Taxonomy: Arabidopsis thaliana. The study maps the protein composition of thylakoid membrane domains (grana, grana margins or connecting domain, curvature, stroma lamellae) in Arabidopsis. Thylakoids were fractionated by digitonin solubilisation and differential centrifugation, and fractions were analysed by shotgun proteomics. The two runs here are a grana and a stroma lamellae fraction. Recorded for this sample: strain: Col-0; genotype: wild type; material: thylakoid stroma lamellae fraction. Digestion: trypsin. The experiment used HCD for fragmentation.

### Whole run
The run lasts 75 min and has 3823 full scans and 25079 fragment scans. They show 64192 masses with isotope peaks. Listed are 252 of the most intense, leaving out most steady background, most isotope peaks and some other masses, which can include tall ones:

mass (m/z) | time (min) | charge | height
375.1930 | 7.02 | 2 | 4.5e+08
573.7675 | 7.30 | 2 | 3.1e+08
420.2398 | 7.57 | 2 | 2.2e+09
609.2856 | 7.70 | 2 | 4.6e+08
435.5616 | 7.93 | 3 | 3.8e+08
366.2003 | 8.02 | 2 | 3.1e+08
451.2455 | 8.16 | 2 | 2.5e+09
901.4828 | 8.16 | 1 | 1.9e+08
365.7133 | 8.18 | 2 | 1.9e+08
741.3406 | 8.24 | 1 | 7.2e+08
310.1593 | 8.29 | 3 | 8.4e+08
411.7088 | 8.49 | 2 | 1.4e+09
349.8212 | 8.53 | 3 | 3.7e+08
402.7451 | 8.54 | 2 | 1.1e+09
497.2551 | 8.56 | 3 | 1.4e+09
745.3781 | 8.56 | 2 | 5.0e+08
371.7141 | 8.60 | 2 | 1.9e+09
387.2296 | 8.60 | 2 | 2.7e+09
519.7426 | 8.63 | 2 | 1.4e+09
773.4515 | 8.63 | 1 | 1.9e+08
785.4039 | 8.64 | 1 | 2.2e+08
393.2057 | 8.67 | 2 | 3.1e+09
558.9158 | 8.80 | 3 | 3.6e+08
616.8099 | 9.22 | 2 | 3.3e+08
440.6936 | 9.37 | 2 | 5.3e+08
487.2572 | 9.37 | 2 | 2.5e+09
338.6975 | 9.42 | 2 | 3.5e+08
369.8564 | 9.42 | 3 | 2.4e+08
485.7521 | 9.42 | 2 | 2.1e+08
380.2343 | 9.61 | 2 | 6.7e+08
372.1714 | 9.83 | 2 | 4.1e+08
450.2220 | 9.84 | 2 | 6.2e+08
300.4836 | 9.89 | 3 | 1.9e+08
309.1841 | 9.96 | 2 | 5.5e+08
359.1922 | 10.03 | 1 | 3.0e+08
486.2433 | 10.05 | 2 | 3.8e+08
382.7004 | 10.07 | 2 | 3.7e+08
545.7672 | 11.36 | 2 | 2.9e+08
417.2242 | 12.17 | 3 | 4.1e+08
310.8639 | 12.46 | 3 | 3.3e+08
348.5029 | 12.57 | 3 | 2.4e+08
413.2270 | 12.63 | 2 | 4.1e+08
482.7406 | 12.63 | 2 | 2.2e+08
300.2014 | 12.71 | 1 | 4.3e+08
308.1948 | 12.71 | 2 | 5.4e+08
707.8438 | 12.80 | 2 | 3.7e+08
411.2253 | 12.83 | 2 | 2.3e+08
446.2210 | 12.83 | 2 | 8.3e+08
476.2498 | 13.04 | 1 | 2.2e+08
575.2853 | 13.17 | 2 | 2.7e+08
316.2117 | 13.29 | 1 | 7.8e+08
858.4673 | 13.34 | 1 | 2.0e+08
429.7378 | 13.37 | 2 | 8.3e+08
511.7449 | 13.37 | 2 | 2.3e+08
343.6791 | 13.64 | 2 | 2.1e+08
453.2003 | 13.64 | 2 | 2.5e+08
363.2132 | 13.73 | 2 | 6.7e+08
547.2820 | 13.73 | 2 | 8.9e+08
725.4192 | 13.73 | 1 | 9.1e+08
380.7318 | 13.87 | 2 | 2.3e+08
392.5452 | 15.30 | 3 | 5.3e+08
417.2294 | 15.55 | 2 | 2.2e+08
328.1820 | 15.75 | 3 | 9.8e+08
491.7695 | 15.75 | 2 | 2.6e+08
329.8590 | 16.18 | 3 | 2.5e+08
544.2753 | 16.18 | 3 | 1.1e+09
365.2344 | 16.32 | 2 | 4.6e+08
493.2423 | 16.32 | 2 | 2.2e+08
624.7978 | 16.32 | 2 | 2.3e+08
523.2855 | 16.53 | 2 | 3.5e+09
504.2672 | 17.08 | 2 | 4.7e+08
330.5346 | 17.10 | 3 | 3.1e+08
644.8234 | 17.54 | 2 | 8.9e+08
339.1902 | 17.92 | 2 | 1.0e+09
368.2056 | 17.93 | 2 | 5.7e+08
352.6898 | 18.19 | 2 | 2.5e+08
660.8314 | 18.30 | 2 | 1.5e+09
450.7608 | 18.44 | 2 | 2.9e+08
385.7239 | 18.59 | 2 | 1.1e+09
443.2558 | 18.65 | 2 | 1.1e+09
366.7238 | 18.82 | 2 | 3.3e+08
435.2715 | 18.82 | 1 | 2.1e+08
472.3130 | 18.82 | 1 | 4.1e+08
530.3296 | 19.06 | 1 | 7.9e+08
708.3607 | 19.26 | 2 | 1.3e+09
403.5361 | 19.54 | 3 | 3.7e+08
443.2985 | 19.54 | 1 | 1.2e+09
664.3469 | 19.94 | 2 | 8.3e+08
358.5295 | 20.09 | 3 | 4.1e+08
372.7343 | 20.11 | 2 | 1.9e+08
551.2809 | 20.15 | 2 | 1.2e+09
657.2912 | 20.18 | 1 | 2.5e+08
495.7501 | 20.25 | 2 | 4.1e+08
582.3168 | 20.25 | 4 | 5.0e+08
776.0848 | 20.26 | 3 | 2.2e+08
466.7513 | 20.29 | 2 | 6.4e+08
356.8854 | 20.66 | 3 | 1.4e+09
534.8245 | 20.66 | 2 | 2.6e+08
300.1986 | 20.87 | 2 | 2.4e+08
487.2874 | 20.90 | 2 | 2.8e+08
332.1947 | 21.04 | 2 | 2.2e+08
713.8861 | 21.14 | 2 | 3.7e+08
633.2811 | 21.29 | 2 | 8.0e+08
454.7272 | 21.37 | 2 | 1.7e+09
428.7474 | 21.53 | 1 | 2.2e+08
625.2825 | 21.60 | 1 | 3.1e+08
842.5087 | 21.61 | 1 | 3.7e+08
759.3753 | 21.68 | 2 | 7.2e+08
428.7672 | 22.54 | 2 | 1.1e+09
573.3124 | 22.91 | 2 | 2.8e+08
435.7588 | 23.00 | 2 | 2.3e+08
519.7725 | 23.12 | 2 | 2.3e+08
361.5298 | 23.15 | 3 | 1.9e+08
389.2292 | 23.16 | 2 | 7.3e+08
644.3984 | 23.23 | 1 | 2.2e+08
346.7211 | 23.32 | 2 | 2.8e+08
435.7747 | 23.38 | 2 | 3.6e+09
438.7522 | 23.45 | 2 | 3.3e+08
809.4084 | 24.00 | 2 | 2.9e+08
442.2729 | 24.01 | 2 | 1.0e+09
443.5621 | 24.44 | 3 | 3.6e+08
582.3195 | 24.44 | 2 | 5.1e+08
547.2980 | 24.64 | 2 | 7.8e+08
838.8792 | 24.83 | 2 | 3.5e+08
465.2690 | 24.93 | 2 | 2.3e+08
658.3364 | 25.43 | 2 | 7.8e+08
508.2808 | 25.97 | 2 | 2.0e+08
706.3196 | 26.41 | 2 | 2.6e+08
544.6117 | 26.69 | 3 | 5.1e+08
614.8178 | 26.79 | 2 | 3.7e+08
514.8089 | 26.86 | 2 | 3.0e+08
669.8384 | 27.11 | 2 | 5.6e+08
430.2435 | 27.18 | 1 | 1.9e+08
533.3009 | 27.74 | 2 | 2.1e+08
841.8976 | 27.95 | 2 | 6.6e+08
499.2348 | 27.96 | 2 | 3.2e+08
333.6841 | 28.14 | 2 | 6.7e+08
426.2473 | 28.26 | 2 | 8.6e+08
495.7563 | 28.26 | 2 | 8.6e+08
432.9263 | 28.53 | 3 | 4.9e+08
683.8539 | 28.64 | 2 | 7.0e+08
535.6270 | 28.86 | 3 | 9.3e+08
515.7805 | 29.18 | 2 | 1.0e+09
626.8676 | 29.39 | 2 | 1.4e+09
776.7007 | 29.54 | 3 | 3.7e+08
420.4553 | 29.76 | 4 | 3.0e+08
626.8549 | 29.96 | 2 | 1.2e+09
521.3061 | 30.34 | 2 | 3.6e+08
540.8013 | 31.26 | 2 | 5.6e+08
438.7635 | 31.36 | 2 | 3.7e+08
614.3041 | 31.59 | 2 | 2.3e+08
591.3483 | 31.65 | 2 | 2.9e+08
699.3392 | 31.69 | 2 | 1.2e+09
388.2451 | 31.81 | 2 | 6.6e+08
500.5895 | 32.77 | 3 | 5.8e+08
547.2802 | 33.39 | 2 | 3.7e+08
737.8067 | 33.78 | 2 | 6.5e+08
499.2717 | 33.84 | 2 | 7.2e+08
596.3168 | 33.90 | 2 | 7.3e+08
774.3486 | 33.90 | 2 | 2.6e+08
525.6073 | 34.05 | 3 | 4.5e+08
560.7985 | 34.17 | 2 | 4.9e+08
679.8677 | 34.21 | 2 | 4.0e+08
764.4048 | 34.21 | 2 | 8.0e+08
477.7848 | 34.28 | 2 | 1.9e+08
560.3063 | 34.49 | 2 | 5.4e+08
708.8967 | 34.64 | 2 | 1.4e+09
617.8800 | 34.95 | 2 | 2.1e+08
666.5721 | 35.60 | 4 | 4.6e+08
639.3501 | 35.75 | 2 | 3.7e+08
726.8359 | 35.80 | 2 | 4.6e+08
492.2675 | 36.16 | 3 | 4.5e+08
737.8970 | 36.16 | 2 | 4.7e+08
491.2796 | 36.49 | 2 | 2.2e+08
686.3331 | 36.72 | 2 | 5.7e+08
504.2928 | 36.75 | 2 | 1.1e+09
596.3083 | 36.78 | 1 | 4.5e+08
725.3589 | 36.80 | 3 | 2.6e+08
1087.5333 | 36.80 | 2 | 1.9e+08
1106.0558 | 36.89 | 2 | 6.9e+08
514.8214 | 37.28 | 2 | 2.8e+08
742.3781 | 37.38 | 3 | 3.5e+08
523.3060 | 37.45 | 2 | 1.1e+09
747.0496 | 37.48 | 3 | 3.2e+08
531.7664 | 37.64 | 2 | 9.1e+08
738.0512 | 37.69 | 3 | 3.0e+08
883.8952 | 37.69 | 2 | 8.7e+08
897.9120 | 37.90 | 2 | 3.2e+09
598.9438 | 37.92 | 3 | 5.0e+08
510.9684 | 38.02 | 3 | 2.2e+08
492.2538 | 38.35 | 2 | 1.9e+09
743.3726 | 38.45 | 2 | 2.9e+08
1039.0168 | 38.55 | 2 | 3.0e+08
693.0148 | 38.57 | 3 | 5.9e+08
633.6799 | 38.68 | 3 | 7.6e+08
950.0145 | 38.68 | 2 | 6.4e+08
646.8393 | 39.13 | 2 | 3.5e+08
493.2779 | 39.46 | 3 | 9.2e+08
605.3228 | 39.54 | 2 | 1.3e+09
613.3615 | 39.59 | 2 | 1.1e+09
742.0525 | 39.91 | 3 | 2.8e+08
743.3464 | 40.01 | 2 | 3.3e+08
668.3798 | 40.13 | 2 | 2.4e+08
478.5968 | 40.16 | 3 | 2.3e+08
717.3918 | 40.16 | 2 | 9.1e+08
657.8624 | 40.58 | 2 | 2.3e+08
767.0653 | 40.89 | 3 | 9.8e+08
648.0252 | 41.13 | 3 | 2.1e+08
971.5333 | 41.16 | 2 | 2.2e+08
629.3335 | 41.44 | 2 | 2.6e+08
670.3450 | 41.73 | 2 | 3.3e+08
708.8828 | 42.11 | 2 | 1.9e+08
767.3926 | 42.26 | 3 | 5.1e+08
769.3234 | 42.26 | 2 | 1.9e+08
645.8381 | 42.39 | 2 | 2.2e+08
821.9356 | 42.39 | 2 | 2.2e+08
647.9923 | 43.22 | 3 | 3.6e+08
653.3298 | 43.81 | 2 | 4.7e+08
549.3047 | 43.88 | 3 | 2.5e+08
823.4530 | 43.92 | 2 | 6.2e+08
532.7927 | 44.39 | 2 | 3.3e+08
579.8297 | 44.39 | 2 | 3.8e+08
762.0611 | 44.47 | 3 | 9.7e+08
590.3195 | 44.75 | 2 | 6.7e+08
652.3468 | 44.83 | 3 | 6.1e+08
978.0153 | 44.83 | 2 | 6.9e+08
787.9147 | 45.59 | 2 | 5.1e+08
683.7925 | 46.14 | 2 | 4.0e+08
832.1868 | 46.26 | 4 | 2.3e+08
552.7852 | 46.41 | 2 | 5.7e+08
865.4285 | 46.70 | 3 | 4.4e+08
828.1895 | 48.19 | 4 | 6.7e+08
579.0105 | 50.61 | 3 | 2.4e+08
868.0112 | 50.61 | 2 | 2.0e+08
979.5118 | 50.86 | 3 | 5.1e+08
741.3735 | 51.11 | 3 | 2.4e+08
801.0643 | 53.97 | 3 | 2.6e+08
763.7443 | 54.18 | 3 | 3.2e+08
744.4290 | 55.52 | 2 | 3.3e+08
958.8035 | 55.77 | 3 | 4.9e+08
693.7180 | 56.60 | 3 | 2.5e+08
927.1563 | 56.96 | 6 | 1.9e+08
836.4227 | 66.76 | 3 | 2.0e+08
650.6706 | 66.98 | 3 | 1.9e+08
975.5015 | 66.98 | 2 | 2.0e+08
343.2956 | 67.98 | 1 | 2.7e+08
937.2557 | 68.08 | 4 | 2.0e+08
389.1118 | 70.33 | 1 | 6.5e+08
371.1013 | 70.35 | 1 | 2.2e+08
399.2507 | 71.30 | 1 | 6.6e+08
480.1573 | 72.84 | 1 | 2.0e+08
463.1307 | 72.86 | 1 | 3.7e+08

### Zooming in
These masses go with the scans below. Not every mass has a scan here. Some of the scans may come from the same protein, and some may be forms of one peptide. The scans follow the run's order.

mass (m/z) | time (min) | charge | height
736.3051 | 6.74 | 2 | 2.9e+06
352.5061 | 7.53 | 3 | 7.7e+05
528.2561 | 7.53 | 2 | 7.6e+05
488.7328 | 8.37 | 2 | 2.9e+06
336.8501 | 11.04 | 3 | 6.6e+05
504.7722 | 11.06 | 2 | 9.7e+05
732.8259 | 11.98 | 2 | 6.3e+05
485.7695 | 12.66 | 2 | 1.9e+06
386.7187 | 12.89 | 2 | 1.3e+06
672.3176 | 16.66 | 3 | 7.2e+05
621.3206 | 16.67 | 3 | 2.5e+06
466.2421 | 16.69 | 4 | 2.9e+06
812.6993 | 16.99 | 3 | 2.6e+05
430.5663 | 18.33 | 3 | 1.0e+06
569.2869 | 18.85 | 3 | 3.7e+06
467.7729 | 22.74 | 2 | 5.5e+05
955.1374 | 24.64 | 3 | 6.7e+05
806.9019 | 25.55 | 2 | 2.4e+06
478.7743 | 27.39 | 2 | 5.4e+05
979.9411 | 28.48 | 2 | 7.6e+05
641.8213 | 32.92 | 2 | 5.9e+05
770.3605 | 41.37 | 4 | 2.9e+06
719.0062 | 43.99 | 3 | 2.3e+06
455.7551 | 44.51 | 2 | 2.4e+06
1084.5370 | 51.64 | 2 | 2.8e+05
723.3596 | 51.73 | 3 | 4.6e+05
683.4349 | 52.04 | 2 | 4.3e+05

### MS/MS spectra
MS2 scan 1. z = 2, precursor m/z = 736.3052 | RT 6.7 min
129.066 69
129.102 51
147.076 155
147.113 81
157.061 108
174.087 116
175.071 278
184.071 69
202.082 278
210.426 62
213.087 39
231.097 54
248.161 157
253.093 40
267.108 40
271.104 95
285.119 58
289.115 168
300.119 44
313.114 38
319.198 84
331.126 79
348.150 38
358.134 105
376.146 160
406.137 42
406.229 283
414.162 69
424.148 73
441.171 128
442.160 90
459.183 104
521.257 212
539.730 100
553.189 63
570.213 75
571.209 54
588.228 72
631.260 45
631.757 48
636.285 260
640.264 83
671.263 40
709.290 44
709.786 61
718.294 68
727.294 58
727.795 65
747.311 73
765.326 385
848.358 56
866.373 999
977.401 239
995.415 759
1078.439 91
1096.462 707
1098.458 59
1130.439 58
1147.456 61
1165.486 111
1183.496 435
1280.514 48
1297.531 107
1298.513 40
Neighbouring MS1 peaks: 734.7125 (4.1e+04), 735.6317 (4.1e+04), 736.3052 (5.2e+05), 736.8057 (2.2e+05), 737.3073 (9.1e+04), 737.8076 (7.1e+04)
Best candidate: SSNSTETEDDSATK (prob. 0.99)
Fragment assignments:
mz,ion
129.102,y1-H2O
147.076,a2
147.113,y1
157.061,b2-H2O
174.087,int. SN-CO
175.071,b2
184.071,int. SN-H2O
202.082,int. SN
213.087,int. TE-H2O
231.097,int. TE
248.161,y2
271.104,b3-H2O
289.115,b3
319.198,y3
348.150,a4
358.134,b4-H2O
376.146,b4
406.229,y4
459.183,b5-H2O
521.257,y5
539.730,y10-H2O++
588.228,b6-H2O
636.285,y6
640.264,y12-H2O++
727.294,p-H2O++
727.795,p-NH3++
747.311,y7-H2O
765.326,y7
848.358,y8-H2O
866.373,y8
977.401,y9-H2O
995.415,y9
1096.462,y10
1165.486,y11-H2O
1183.496,y11
1280.514,y12-NH3
1297.531,y12

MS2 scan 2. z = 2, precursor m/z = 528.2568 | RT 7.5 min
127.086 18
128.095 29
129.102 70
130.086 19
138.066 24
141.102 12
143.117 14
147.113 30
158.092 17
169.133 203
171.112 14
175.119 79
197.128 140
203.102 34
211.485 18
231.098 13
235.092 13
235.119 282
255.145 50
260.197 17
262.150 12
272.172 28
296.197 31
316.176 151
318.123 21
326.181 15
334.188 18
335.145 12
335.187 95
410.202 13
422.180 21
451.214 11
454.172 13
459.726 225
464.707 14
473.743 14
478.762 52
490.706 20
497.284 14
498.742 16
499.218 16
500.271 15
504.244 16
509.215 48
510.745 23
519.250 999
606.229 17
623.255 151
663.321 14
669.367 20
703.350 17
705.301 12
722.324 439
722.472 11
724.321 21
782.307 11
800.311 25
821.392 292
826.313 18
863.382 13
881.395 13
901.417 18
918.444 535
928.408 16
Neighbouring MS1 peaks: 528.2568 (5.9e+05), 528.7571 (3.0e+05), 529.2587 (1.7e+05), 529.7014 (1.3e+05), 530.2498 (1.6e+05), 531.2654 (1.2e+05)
Best candidate: HPVVNSSC(+57.02)R (prob. 0.99)
Fragment assignments:
mz,ion
158.092,y1-NH3
169.133,int. PV-CO
175.119,y1
197.128,int. PV
235.119,b2
296.197,int. PVV
316.176,b3-H2O
318.123,y2-NH3
334.188,b3
335.145,y2
422.180,y3
451.214,y8-NH3++
459.726,y8++
509.215,y4
519.250,p-H2O++
606.229,y5-NH3
623.255,y5
703.350,b7-H2O
705.301,y6-NH3
722.324,y6
821.392,y7
863.382,b8-H2O
881.395,b8
901.417,y8-NH3
918.444,y8

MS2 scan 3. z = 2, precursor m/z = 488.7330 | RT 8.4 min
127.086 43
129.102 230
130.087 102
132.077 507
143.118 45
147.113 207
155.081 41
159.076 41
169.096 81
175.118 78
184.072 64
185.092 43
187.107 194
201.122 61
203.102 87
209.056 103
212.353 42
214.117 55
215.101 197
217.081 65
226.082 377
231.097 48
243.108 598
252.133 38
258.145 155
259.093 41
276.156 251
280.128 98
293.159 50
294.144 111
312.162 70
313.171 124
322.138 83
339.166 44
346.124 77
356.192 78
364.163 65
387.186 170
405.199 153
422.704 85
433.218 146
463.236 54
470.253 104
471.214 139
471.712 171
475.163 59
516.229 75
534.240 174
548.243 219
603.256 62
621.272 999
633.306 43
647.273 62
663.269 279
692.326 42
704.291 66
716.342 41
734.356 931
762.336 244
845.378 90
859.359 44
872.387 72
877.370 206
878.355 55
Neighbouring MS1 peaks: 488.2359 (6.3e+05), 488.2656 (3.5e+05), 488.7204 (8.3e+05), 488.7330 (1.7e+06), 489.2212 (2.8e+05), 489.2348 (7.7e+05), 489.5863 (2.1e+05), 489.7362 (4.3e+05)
Best candidate: NQISEEEK (prob. 0.99)
Fragment assignments:
mz,ion
129.102,y1-H2O
130.087,y1-NH3
147.113,y1
201.122,int. IS
217.081,int. SE
226.082,b2-NH3
231.097,int. EE-CO
243.108,b2
258.145,y2-H2O
259.093,int. EE
276.156,y2
339.166,b3-NH3
346.124,int. SEE
356.192,b3
387.186,y3-H2O
405.199,y3
422.704,y7-H2O++
475.163,int. SEEE
516.229,y4-H2O
534.240,y4
603.256,y5-H2O
621.272,y5
716.342,y6-H2O
734.356,y6

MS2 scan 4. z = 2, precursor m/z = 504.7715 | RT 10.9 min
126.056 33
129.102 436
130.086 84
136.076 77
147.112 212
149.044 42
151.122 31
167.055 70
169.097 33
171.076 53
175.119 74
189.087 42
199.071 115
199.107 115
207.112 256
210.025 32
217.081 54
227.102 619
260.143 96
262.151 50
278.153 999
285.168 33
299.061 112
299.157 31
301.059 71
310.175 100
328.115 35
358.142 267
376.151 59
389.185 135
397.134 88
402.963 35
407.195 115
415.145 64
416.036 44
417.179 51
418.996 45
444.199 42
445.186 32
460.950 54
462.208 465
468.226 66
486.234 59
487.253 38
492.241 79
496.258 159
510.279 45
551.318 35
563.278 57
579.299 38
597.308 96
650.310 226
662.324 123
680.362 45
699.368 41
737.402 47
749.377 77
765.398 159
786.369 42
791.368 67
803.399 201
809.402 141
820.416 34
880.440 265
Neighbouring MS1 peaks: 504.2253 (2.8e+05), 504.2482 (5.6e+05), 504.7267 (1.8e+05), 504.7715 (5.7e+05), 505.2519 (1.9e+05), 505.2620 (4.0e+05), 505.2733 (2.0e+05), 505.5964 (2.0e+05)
Best candidate: KAEELQYK (prob. 0.99)
Fragment assignments:
mz,ion
129.102,y1-H2O
130.086,y1-NH3
136.076,Y immonium
147.112,y1
310.175,y2
496.258,p-NH3++
551.318,y4
680.362,y5
699.368,b6
809.402,y6
880.440,y7

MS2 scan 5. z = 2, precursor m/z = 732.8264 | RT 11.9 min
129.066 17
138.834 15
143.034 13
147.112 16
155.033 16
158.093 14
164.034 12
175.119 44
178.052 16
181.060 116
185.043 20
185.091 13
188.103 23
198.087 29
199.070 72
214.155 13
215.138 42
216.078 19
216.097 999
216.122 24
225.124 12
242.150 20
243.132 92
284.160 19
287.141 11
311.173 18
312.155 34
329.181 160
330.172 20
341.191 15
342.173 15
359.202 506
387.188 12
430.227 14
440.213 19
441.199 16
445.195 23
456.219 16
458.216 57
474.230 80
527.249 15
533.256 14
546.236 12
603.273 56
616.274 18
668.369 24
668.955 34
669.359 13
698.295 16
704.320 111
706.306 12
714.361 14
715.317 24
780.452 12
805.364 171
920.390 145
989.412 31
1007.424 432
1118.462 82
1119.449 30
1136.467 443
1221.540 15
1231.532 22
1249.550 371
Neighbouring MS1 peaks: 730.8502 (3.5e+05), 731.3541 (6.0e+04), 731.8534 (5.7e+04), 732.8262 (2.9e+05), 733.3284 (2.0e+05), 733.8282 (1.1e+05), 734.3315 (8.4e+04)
Best candidate: SQIESDTTEDPSR (prob. 0.99)
Fragment assignments:
mz,ion
158.093,y1-NH3
175.119,y1
185.091,int. PS
188.103,a2
198.087,b2-H2O
199.070,b2-NH3
214.155,int. QI-CO
215.138,int. IE-CO
216.097,b2
225.124,int. IE-H2O
242.150,int. QI
243.132,int. IE
311.173,b3-H2O
312.155,b3-NH3
329.181,b3
341.191,y3-H2O
342.173,y3-NH3
359.202,y3
440.213,b4-H2O
441.199,b4-NH3
445.195,int. IESD
456.219,y4-H2O
474.230,y4
527.249,b5-H2O
603.273,y5
616.274,y11-H2O++
704.320,y6
805.364,y7
920.390,y8
989.412,y9-H2O
1007.424,y9
1118.462,y10-H2O
1119.449,y10-NH3
1136.467,y10
1231.532,y11-H2O
1249.550,y11

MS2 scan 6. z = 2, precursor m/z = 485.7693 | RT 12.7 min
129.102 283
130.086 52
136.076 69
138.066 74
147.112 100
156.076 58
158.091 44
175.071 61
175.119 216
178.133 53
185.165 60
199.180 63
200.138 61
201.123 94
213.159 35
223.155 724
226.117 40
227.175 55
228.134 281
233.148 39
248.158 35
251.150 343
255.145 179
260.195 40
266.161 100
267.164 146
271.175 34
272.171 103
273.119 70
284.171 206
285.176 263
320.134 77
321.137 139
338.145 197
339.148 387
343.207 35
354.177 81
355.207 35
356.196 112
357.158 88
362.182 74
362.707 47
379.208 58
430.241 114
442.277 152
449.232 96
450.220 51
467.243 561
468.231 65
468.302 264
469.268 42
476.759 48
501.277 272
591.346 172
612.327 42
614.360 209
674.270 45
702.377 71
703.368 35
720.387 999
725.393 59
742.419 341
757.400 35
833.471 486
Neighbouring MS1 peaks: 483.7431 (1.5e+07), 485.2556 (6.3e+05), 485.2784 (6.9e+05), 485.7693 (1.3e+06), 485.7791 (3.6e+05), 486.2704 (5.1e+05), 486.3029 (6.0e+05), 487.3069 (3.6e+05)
Best candidate: HIETTLTR (prob. 0.99)
Fragment assignments:
mz,ion
158.091,y1-NH3
175.119,y1
223.155,a2
251.150,b2
362.182,b3-H2O
476.759,p-H2O++
591.346,y5
702.377,y6-H2O
703.368,y6-NH3
720.387,y6
833.471,y7

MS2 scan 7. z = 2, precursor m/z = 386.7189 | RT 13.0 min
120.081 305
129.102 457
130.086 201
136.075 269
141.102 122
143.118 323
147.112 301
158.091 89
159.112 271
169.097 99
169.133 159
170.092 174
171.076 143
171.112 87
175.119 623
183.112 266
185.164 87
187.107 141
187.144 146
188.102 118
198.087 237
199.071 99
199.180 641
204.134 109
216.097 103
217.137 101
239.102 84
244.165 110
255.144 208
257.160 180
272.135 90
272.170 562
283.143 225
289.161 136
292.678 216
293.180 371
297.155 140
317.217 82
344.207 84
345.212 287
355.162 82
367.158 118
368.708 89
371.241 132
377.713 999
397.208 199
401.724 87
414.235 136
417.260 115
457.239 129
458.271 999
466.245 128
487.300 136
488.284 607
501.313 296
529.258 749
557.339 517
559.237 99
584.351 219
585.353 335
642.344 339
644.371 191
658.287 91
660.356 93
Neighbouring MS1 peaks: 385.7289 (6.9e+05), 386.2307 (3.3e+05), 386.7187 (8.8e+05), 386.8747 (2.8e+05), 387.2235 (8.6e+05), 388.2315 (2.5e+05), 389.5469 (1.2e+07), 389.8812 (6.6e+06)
Best candidate: QSVSVPR (prob. 0.99)
Fragment assignments:
mz,ion
158.091,y1-NH3
175.119,y1
188.102,a2
198.087,b2-H2O
199.071,b2-NH3
216.097,b2
255.144,y2-NH3
272.170,y2
297.155,b3-H2O
371.241,y3
377.713,p-H2O++
458.271,y4
557.339,y5
644.371,y6

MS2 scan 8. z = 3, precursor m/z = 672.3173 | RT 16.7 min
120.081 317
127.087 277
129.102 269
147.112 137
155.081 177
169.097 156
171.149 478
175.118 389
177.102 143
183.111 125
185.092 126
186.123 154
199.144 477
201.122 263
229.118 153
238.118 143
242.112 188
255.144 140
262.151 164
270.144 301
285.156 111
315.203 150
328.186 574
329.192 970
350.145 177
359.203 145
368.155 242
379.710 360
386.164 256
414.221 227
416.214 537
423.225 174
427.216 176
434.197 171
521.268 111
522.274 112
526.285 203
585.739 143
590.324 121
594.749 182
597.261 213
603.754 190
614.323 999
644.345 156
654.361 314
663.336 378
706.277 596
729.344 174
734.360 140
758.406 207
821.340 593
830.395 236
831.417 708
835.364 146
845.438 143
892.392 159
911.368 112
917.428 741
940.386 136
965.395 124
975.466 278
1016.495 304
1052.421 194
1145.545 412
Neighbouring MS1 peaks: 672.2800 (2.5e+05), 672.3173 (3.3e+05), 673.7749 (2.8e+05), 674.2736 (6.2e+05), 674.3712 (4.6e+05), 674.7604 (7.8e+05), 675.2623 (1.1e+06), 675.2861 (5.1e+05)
Best candidate: SKN(+0.98)SSSSGVGFGSPASSSSPAK selected as M+1 (prob. 0.80)
Fragment assignments:
mz,ion
120.081,F immonium
129.102,y1-H2O
147.112,y1
201.122,y2-NH3
315.203,y3
416.214,y9++
663.336,y7
734.360,y8
831.417,y9
835.364,b9
892.392,b10
975.466,y11

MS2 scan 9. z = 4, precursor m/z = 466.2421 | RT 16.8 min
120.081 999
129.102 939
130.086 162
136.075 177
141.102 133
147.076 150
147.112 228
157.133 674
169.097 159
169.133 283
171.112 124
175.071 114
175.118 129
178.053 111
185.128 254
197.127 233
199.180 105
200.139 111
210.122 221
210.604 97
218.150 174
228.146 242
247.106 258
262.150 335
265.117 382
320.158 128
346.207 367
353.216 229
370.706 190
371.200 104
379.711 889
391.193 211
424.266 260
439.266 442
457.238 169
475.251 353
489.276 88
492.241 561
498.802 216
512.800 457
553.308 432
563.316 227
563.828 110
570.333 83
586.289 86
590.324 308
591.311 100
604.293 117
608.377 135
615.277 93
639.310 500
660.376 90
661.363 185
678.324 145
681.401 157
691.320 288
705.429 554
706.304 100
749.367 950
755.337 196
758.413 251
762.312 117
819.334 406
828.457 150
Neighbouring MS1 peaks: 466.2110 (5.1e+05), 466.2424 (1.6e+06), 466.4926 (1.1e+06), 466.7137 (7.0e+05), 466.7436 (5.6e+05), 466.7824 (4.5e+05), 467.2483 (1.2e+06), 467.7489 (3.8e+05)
Best candidate: RAPVEKPVFM(+15.99)SEEGAAK (prob. 0.99)
Fragment assignments:
mz,ion
120.081,F immonium
129.102,y1-H2O
130.086,y1-NH3
147.112,y1
200.139,y2-H2O
218.150,y2
228.146,b2
346.207,y4
424.266,b4
439.266,b8++
457.238,y5-H2O
475.251,y5
512.800,b9++
553.308,b5
604.293,y6
681.401,b6
691.320,y7

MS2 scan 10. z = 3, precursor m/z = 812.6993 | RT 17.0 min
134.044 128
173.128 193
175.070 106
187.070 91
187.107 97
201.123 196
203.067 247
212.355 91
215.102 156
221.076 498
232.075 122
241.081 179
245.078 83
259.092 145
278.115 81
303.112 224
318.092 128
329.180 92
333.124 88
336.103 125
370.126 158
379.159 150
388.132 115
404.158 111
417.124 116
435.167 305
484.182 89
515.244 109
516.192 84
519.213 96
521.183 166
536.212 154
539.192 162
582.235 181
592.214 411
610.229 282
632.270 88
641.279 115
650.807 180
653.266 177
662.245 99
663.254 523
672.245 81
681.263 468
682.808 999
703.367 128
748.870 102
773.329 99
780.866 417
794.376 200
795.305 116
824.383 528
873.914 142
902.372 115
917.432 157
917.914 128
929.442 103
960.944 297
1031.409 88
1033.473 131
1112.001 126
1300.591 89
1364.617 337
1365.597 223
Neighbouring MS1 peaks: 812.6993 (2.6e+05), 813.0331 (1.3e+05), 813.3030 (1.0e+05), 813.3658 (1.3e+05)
Best candidate: VDDGESSVSPVPSM(+15.99)SGADSESRPK (prob. 0.90)
Fragment assignments:
mz,ion
187.107,a2
215.102,b2
417.124,int. DDGE
516.192,b5
650.807,y13-CH4SO++
672.245,b7-H2O
682.808,y13++
703.367,y6
748.870,y15-CH4SO++
780.866,y15++
824.383,y16++
873.914,y17++
917.432,y18++
960.944,y19++
1364.617,y13

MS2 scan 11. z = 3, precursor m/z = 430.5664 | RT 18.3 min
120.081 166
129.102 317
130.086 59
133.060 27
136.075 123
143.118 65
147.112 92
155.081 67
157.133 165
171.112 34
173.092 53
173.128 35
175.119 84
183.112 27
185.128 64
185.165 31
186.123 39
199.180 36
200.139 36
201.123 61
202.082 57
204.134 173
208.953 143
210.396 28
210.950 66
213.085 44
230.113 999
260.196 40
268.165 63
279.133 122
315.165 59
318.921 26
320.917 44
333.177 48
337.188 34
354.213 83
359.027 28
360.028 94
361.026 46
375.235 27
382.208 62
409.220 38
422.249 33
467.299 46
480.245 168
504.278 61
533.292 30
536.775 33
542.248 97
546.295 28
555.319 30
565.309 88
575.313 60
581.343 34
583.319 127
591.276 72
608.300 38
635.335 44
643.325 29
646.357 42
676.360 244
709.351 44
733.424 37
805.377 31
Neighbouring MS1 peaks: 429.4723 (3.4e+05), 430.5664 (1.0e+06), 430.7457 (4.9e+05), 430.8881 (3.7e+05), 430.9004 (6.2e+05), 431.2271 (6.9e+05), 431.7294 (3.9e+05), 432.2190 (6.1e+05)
Best candidate: KAPGLNTQFEGK (prob. 0.99)
Fragment assignments:
mz,ion
120.081,F immonium
129.102,y1-H2O
130.086,y1-NH3
147.112,y1
183.112,b2-NH3
186.123,y2-H2O
200.139,b2
204.134,y2
268.165,int. PGL
315.165,y3-H2O
333.177,y3
337.188,b4-NH3
354.213,b4
382.208,int. PGLN
467.299,b5
480.245,y4
536.775,y10-H2O++
581.343,b6
591.276,y5-NH3
608.300,y5
709.351,y6
805.377,y7-H2O

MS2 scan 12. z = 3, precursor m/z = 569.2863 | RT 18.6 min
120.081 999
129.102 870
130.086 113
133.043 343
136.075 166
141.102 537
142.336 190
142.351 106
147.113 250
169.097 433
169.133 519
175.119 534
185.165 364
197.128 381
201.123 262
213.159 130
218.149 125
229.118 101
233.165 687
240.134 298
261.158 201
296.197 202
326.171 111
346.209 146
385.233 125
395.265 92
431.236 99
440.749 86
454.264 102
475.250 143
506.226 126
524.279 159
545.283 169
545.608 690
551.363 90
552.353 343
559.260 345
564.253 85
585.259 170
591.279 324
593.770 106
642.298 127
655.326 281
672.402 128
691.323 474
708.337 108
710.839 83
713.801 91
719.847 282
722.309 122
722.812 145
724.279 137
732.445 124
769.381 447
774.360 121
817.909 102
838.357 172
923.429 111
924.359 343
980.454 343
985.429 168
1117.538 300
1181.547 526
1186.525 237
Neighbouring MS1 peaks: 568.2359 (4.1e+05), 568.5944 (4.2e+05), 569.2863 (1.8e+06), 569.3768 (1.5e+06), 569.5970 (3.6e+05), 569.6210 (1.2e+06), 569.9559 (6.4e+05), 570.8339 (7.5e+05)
Compared with scan 9, the neutral mass is about 156.10 Da lighter. The peaks in common include scan 9's y1, y2, y4, y5 and y7.
Best candidate: APVEKPVFM(+15.99)SEEGAAK (prob. 0.99)
Fragment assignments:
mz,ion
120.081,F immonium
129.102,y1-H2O
130.086,y1-NH3
141.102,a2
147.113,y1
169.097,b2
201.123,y2-NH3
218.149,y2
326.171,int. PVE
346.209,y4
454.264,int. PVEK
475.250,y5
545.608,y15+++
591.279,y11++
655.326,y12++
691.323,y7
710.839,y13-H2O++
719.847,y13++
769.381,y14++
774.360,y8-CH4SO
817.909,y15++
838.357,y8
985.429,y9
1181.547,y11

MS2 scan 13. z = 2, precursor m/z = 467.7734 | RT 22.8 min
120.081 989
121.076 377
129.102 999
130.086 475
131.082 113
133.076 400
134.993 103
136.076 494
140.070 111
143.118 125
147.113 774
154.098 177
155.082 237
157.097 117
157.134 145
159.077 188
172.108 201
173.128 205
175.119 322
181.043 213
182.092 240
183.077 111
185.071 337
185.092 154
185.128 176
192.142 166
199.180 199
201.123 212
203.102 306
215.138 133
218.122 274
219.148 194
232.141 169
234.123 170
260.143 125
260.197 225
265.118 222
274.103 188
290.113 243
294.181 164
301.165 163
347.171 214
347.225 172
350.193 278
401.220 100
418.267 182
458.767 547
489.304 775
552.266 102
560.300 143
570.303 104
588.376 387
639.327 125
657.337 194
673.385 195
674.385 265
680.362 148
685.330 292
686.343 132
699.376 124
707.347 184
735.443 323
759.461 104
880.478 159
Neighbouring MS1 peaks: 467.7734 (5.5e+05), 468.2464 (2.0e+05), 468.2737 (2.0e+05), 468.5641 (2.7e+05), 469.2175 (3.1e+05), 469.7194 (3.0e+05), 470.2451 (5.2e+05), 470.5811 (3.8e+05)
Best candidate: QAFVAASIK (prob. 0.99)
Fragment assignments:
mz,ion
120.081,F immonium
129.102,y1-H2O
130.086,y1-NH3
147.113,y1
172.108,a2
182.092,b2-H2O
183.077,b2-NH3
201.123,y4-NH3++
260.197,y2
347.171,b3
347.225,y3
418.267,y4
458.767,p-H2O++
489.304,y5
570.303,b6-H2O
588.376,y6
657.337,b7-H2O
735.443,y7

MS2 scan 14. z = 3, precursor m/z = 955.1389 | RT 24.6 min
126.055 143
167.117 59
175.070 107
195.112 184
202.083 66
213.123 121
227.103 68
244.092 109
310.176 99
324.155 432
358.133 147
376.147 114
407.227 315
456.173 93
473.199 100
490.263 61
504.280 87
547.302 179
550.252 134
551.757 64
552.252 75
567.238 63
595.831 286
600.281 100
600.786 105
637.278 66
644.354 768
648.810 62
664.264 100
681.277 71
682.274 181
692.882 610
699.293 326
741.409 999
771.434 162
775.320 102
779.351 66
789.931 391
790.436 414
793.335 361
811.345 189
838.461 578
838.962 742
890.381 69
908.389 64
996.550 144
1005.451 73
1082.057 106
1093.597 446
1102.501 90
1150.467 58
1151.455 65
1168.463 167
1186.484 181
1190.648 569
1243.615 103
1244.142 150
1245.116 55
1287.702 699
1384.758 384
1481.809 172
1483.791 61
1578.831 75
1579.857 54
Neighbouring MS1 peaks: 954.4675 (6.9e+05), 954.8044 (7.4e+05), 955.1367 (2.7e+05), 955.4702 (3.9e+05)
Best candidate: unidentified

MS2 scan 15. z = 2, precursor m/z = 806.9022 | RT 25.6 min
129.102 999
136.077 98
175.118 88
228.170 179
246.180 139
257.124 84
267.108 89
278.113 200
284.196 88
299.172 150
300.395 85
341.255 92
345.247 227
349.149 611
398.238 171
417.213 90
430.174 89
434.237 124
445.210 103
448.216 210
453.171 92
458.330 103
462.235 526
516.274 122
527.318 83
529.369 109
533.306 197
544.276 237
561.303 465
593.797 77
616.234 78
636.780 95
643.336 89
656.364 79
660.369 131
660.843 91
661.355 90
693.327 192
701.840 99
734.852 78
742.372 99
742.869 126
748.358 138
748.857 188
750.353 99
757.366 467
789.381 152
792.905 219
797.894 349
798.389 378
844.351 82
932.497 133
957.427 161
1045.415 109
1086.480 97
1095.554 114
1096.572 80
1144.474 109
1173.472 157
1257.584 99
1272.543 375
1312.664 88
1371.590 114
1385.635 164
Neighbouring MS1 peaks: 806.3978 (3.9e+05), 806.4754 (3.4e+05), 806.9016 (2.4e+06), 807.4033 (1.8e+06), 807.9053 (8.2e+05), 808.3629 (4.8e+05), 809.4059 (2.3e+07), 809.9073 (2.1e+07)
Best candidate: no reliable match

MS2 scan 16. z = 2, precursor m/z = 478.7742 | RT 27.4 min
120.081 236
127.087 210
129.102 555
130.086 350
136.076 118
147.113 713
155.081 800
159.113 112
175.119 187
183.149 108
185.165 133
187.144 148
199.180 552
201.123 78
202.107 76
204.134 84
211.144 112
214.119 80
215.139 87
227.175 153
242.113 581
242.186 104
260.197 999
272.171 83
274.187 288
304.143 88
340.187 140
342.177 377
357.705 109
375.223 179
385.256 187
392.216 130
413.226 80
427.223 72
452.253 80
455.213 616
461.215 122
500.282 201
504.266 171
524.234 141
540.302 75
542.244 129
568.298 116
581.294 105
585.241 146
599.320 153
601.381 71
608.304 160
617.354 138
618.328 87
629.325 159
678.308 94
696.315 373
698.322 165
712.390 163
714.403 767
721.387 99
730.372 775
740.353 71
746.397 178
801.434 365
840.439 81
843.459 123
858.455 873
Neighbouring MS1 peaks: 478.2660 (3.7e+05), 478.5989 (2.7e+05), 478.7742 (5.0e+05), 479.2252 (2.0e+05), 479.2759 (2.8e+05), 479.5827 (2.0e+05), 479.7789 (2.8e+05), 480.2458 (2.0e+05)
Best candidate: LLTEDLPR (prob. 0.99)
Fragment assignments:
mz,ion
175.119,y1
199.180,a2
227.175,b2
272.171,y2
385.256,y3
413.226,y7-H2O++
500.282,y4
629.325,y5
730.372,y6
843.459,y7

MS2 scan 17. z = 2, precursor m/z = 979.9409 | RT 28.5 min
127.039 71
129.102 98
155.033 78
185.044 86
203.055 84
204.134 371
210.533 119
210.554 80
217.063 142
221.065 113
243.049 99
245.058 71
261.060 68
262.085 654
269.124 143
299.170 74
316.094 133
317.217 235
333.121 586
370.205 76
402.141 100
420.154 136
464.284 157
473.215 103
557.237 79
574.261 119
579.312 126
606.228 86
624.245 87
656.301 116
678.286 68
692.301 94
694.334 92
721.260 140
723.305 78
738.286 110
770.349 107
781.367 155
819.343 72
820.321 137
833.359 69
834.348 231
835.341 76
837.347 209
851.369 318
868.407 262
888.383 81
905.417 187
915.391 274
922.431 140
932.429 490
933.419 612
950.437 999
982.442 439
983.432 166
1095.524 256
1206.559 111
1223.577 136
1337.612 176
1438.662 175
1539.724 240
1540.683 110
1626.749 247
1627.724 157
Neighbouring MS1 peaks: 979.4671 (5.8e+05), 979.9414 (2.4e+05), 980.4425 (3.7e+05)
Best candidate: M(+15.99)NASTTNQLNSSDDFLGK (prob. 0.99)
Fragment assignments:
mz,ion
129.102,y1-H2O
204.134,y2
245.058,b2-NH3
262.085,b2
269.124,b3-CH4SO
316.094,b3-NH3
317.217,y3
333.121,b3
402.141,b4-H2O
420.154,b4
464.284,y4
579.312,y5
694.334,y6
781.367,y7
851.369,y8-NH3
868.407,y8
982.442,y9
1095.524,y10
1206.559,y11-NH3
1223.577,y11
1337.612,y12
1438.662,y13
1539.724,y14
1626.749,y15

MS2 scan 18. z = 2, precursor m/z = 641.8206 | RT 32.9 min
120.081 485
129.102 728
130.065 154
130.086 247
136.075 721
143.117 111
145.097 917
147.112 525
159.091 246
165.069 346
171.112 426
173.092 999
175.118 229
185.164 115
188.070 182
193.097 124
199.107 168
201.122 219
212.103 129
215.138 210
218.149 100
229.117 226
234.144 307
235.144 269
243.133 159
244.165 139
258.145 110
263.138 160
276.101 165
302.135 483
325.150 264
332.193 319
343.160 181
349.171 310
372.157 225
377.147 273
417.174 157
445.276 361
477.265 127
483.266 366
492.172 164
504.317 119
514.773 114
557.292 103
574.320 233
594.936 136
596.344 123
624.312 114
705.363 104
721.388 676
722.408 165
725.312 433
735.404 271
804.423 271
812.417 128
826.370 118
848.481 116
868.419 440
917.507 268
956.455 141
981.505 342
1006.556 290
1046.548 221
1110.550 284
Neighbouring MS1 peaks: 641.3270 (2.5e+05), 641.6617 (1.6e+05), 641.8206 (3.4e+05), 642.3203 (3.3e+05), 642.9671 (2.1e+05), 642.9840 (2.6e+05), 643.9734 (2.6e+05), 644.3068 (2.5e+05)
Best candidate: TAELM(+15.99)FELGQK (prob. 0.99)
Fragment assignments:
mz,ion
120.081,F immonium
129.102,y1-H2O
130.086,y1-NH3
145.097,a2
147.112,y1
173.092,b2
258.145,y2-NH3
302.135,b3
332.193,y3
445.276,y4
557.292,y5-NH3
574.320,y5
721.388,y6
804.423,y7-CH4SO
868.419,y7
917.507,y8-CH4SO
981.505,y8
1046.548,y9-CH4SO
1110.550,y9

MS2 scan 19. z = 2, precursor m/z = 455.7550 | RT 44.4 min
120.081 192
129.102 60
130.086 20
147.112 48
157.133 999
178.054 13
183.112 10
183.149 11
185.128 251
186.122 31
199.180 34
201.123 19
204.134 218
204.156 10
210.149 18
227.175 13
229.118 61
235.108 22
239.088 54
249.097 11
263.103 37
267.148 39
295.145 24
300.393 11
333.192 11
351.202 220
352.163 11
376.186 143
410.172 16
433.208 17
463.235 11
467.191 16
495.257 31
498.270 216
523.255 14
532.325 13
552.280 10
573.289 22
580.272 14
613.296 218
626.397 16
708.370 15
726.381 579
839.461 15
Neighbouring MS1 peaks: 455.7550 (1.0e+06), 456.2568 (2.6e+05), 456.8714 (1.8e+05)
Best candidate: AILDFFGK (prob. 0.99)
Fragment assignments:
mz,ion
120.081,F immonium
129.102,y1-H2O
130.086,y1-NH3
147.112,y1
157.133,a2
185.128,b2
186.122,y2-H2O
199.180,int. IL-CO
201.123,int. LD-CO
204.134,y2
227.175,int. IL
229.118,int. LD
235.108,int. DF-CO
263.103,int. DF
267.148,int. FF-CO
295.145,int. FF
333.192,y3-H2O
351.202,y3
352.163,int. FFG
376.186,int. LDF
410.172,int. DFF
467.191,int. DFFG
498.270,y4
523.255,int. LDFF
613.296,y5
708.370,y6-H2O
726.381,y6
839.461,y7

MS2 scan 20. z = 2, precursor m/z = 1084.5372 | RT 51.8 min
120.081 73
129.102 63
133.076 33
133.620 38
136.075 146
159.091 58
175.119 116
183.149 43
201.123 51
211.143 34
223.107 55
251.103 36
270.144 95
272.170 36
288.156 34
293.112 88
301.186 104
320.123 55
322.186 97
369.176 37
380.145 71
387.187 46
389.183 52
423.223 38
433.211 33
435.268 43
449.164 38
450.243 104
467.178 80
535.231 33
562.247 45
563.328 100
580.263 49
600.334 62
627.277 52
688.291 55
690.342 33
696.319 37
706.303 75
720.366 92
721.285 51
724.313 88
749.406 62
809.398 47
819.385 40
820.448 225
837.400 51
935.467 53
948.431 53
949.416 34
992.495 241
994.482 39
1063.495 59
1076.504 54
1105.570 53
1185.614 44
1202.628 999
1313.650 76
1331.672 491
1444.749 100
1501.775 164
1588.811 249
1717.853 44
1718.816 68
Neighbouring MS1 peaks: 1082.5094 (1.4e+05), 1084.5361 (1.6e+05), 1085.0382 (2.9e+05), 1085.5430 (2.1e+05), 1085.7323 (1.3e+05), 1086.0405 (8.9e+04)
Best candidate: LSSYESGIEPIGDAWLQFR (prob. 0.99)
Fragment assignments:
mz,ion
120.081,F immonium
136.075,Y immonium
159.091,W immonium
175.119,y1
183.149,int. PI-CO
201.123,b2
211.143,int. PI
223.107,int. SY-CO
251.103,int. SY
270.144,b3-H2O
288.156,b3
293.112,int. YE
322.186,y2
380.145,int. SYE
387.187,int. ESGI
433.211,b4-H2O
450.243,y3
467.178,int. SSYE
562.247,b5-H2O
563.328,y4
580.263,b5
696.319,a7
706.303,b7-H2O
724.313,b7
749.406,y5
809.398,a8
819.385,b8-H2O
820.448,y6
837.400,b8
935.467,y7
948.431,b9-H2O
992.495,y8
1063.495,b10
1105.570,y9
1185.614,y10-NH3
1202.628,y10
1313.650,y11-H2O
1331.672,y11
1444.749,y12
1501.775,y13
1588.811,y14
1717.853,y15
1718.816,b16

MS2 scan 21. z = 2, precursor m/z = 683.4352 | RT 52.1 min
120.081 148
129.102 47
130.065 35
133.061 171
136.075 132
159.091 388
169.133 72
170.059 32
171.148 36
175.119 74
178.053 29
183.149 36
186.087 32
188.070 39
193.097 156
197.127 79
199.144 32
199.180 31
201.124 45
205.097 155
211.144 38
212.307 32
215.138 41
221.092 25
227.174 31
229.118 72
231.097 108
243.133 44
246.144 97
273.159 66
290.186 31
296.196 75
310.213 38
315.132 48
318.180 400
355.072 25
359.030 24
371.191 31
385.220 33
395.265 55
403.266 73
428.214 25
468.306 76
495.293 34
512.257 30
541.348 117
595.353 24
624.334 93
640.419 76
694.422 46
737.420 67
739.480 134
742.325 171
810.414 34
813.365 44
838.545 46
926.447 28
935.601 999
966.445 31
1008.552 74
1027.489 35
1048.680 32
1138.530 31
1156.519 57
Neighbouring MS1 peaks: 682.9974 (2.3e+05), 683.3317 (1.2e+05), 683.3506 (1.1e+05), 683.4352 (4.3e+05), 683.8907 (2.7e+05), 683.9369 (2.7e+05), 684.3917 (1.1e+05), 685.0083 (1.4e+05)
Best candidate: FGIIPVVVPVGIR (prob. 0.99)
Fragment assignments:
mz,ion
120.081,F immonium
169.133,int. PV-CO
171.148,int. VV-CO
175.119,y1
183.149,int. IP-CO
197.127,int. PV
199.144,int. VV
199.180,int. II-CO
205.097,b2
211.144,int. IP
227.174,int. II
290.186,a3
296.196,int. PVV
310.213,int. IPV
318.180,b3
395.265,int. PVVV
468.306,y9++
541.348,y5
640.419,y6
739.480,y7
838.545,y8
935.601,y9
1048.680,y10

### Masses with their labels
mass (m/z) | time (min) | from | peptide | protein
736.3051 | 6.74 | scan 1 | SSNSTETEDDSATK | hypothetical protein (A0A7G2EMF1)
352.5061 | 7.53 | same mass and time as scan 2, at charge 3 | HPVVNSSC(+57.02)R | EMB3003
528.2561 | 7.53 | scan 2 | HPVVNSSC(+57.02)R | EMB3003
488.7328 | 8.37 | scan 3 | NQISEEEK | Tetratricopeptide repeat (TPR)-like superfamily protein (F4IBX5)
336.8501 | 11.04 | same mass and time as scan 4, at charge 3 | KAEELQYK | orf03
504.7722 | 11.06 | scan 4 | KAEELQYK | orf03
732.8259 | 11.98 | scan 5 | SQIESDTTEDPSR | LPA2
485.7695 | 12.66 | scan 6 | HIETTLTR | HSP70-6 (or a close relative)
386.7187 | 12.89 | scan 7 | QSVSVPR | Tetratricopeptide repeat (TPR)-like superfamily protein (F4IBX5)
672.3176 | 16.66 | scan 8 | SKN(+0.98)SSSSGVGFGSPASSSSPAK selected as M+1 (uncertain) | LPA2, if the peptide is right
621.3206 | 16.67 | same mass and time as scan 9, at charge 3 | RAPVEKPVFM(+15.99)SEEGAAK | LPA2
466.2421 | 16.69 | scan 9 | RAPVEKPVFM(+15.99)SEEGAAK | LPA2
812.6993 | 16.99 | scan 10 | VDDGESSVSPVPSM(+15.99)SGADSESRPK | NTMC2T52
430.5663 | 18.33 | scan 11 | KAPGLNTQFEGK | Tetratricopeptide repeat (TPR)-like superfamily protein (F4IBX5)
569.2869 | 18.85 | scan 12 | APVEKPVFM(+15.99)SEEGAAK | LPA2
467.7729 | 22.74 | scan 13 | QAFVAASIK | PLGG1
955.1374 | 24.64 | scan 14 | no label | -
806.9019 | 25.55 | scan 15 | no label | -
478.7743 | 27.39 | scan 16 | LLTEDLPR | NTMC2T52
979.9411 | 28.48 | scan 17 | M(+15.99)NASTTNQLNSSDDFLGK | orf03
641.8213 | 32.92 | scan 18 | TAELM(+15.99)FELGQK | orf03
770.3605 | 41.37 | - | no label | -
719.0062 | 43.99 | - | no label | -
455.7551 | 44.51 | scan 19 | AILDFFGK | Nuclear transport factor 2 domain-containing protein (A0A654EN51)
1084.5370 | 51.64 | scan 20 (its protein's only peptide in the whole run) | LSSYESGIEPIGDAWLQFR | ndhC (rests on one peptide)
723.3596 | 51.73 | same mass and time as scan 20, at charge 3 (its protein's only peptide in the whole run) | LSSYESGIEPIGDAWLQFR | ndhC (rests on one peptide)
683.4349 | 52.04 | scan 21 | FGIIPVVVPVGIR | NTMC2T52

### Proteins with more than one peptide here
- Scans 3, 7 and 11: 3 peptides of Tetratricopeptide repeat (TPR)-like superfamily protein (At1g78915, F4IBX5). These scans cover residues 53-71 and 180-187 of its 405 residues.
- Scans 4, 17 and 18: 3 peptides of Orf03 protein (orf03, Q38955). These scans cover residues 133-140, 173-183 and 298-315 of its 350 residues.
- Scans 5, 9 and 12: 3 peptides of Protein LPA2 (LPA2, F4KDA6). These scans cover residues 34-46 and 89-105 of its 185 residues. Scan 8 may belong here too.
- Scans 10, 16 and 21: 3 peptides of Calcium-dependent lipid-binding (CaLB domain) family protein (NTMC2T52, B6ETT7). These scans cover residues 296-308, 367-374 and 616-639 of its 693 residues.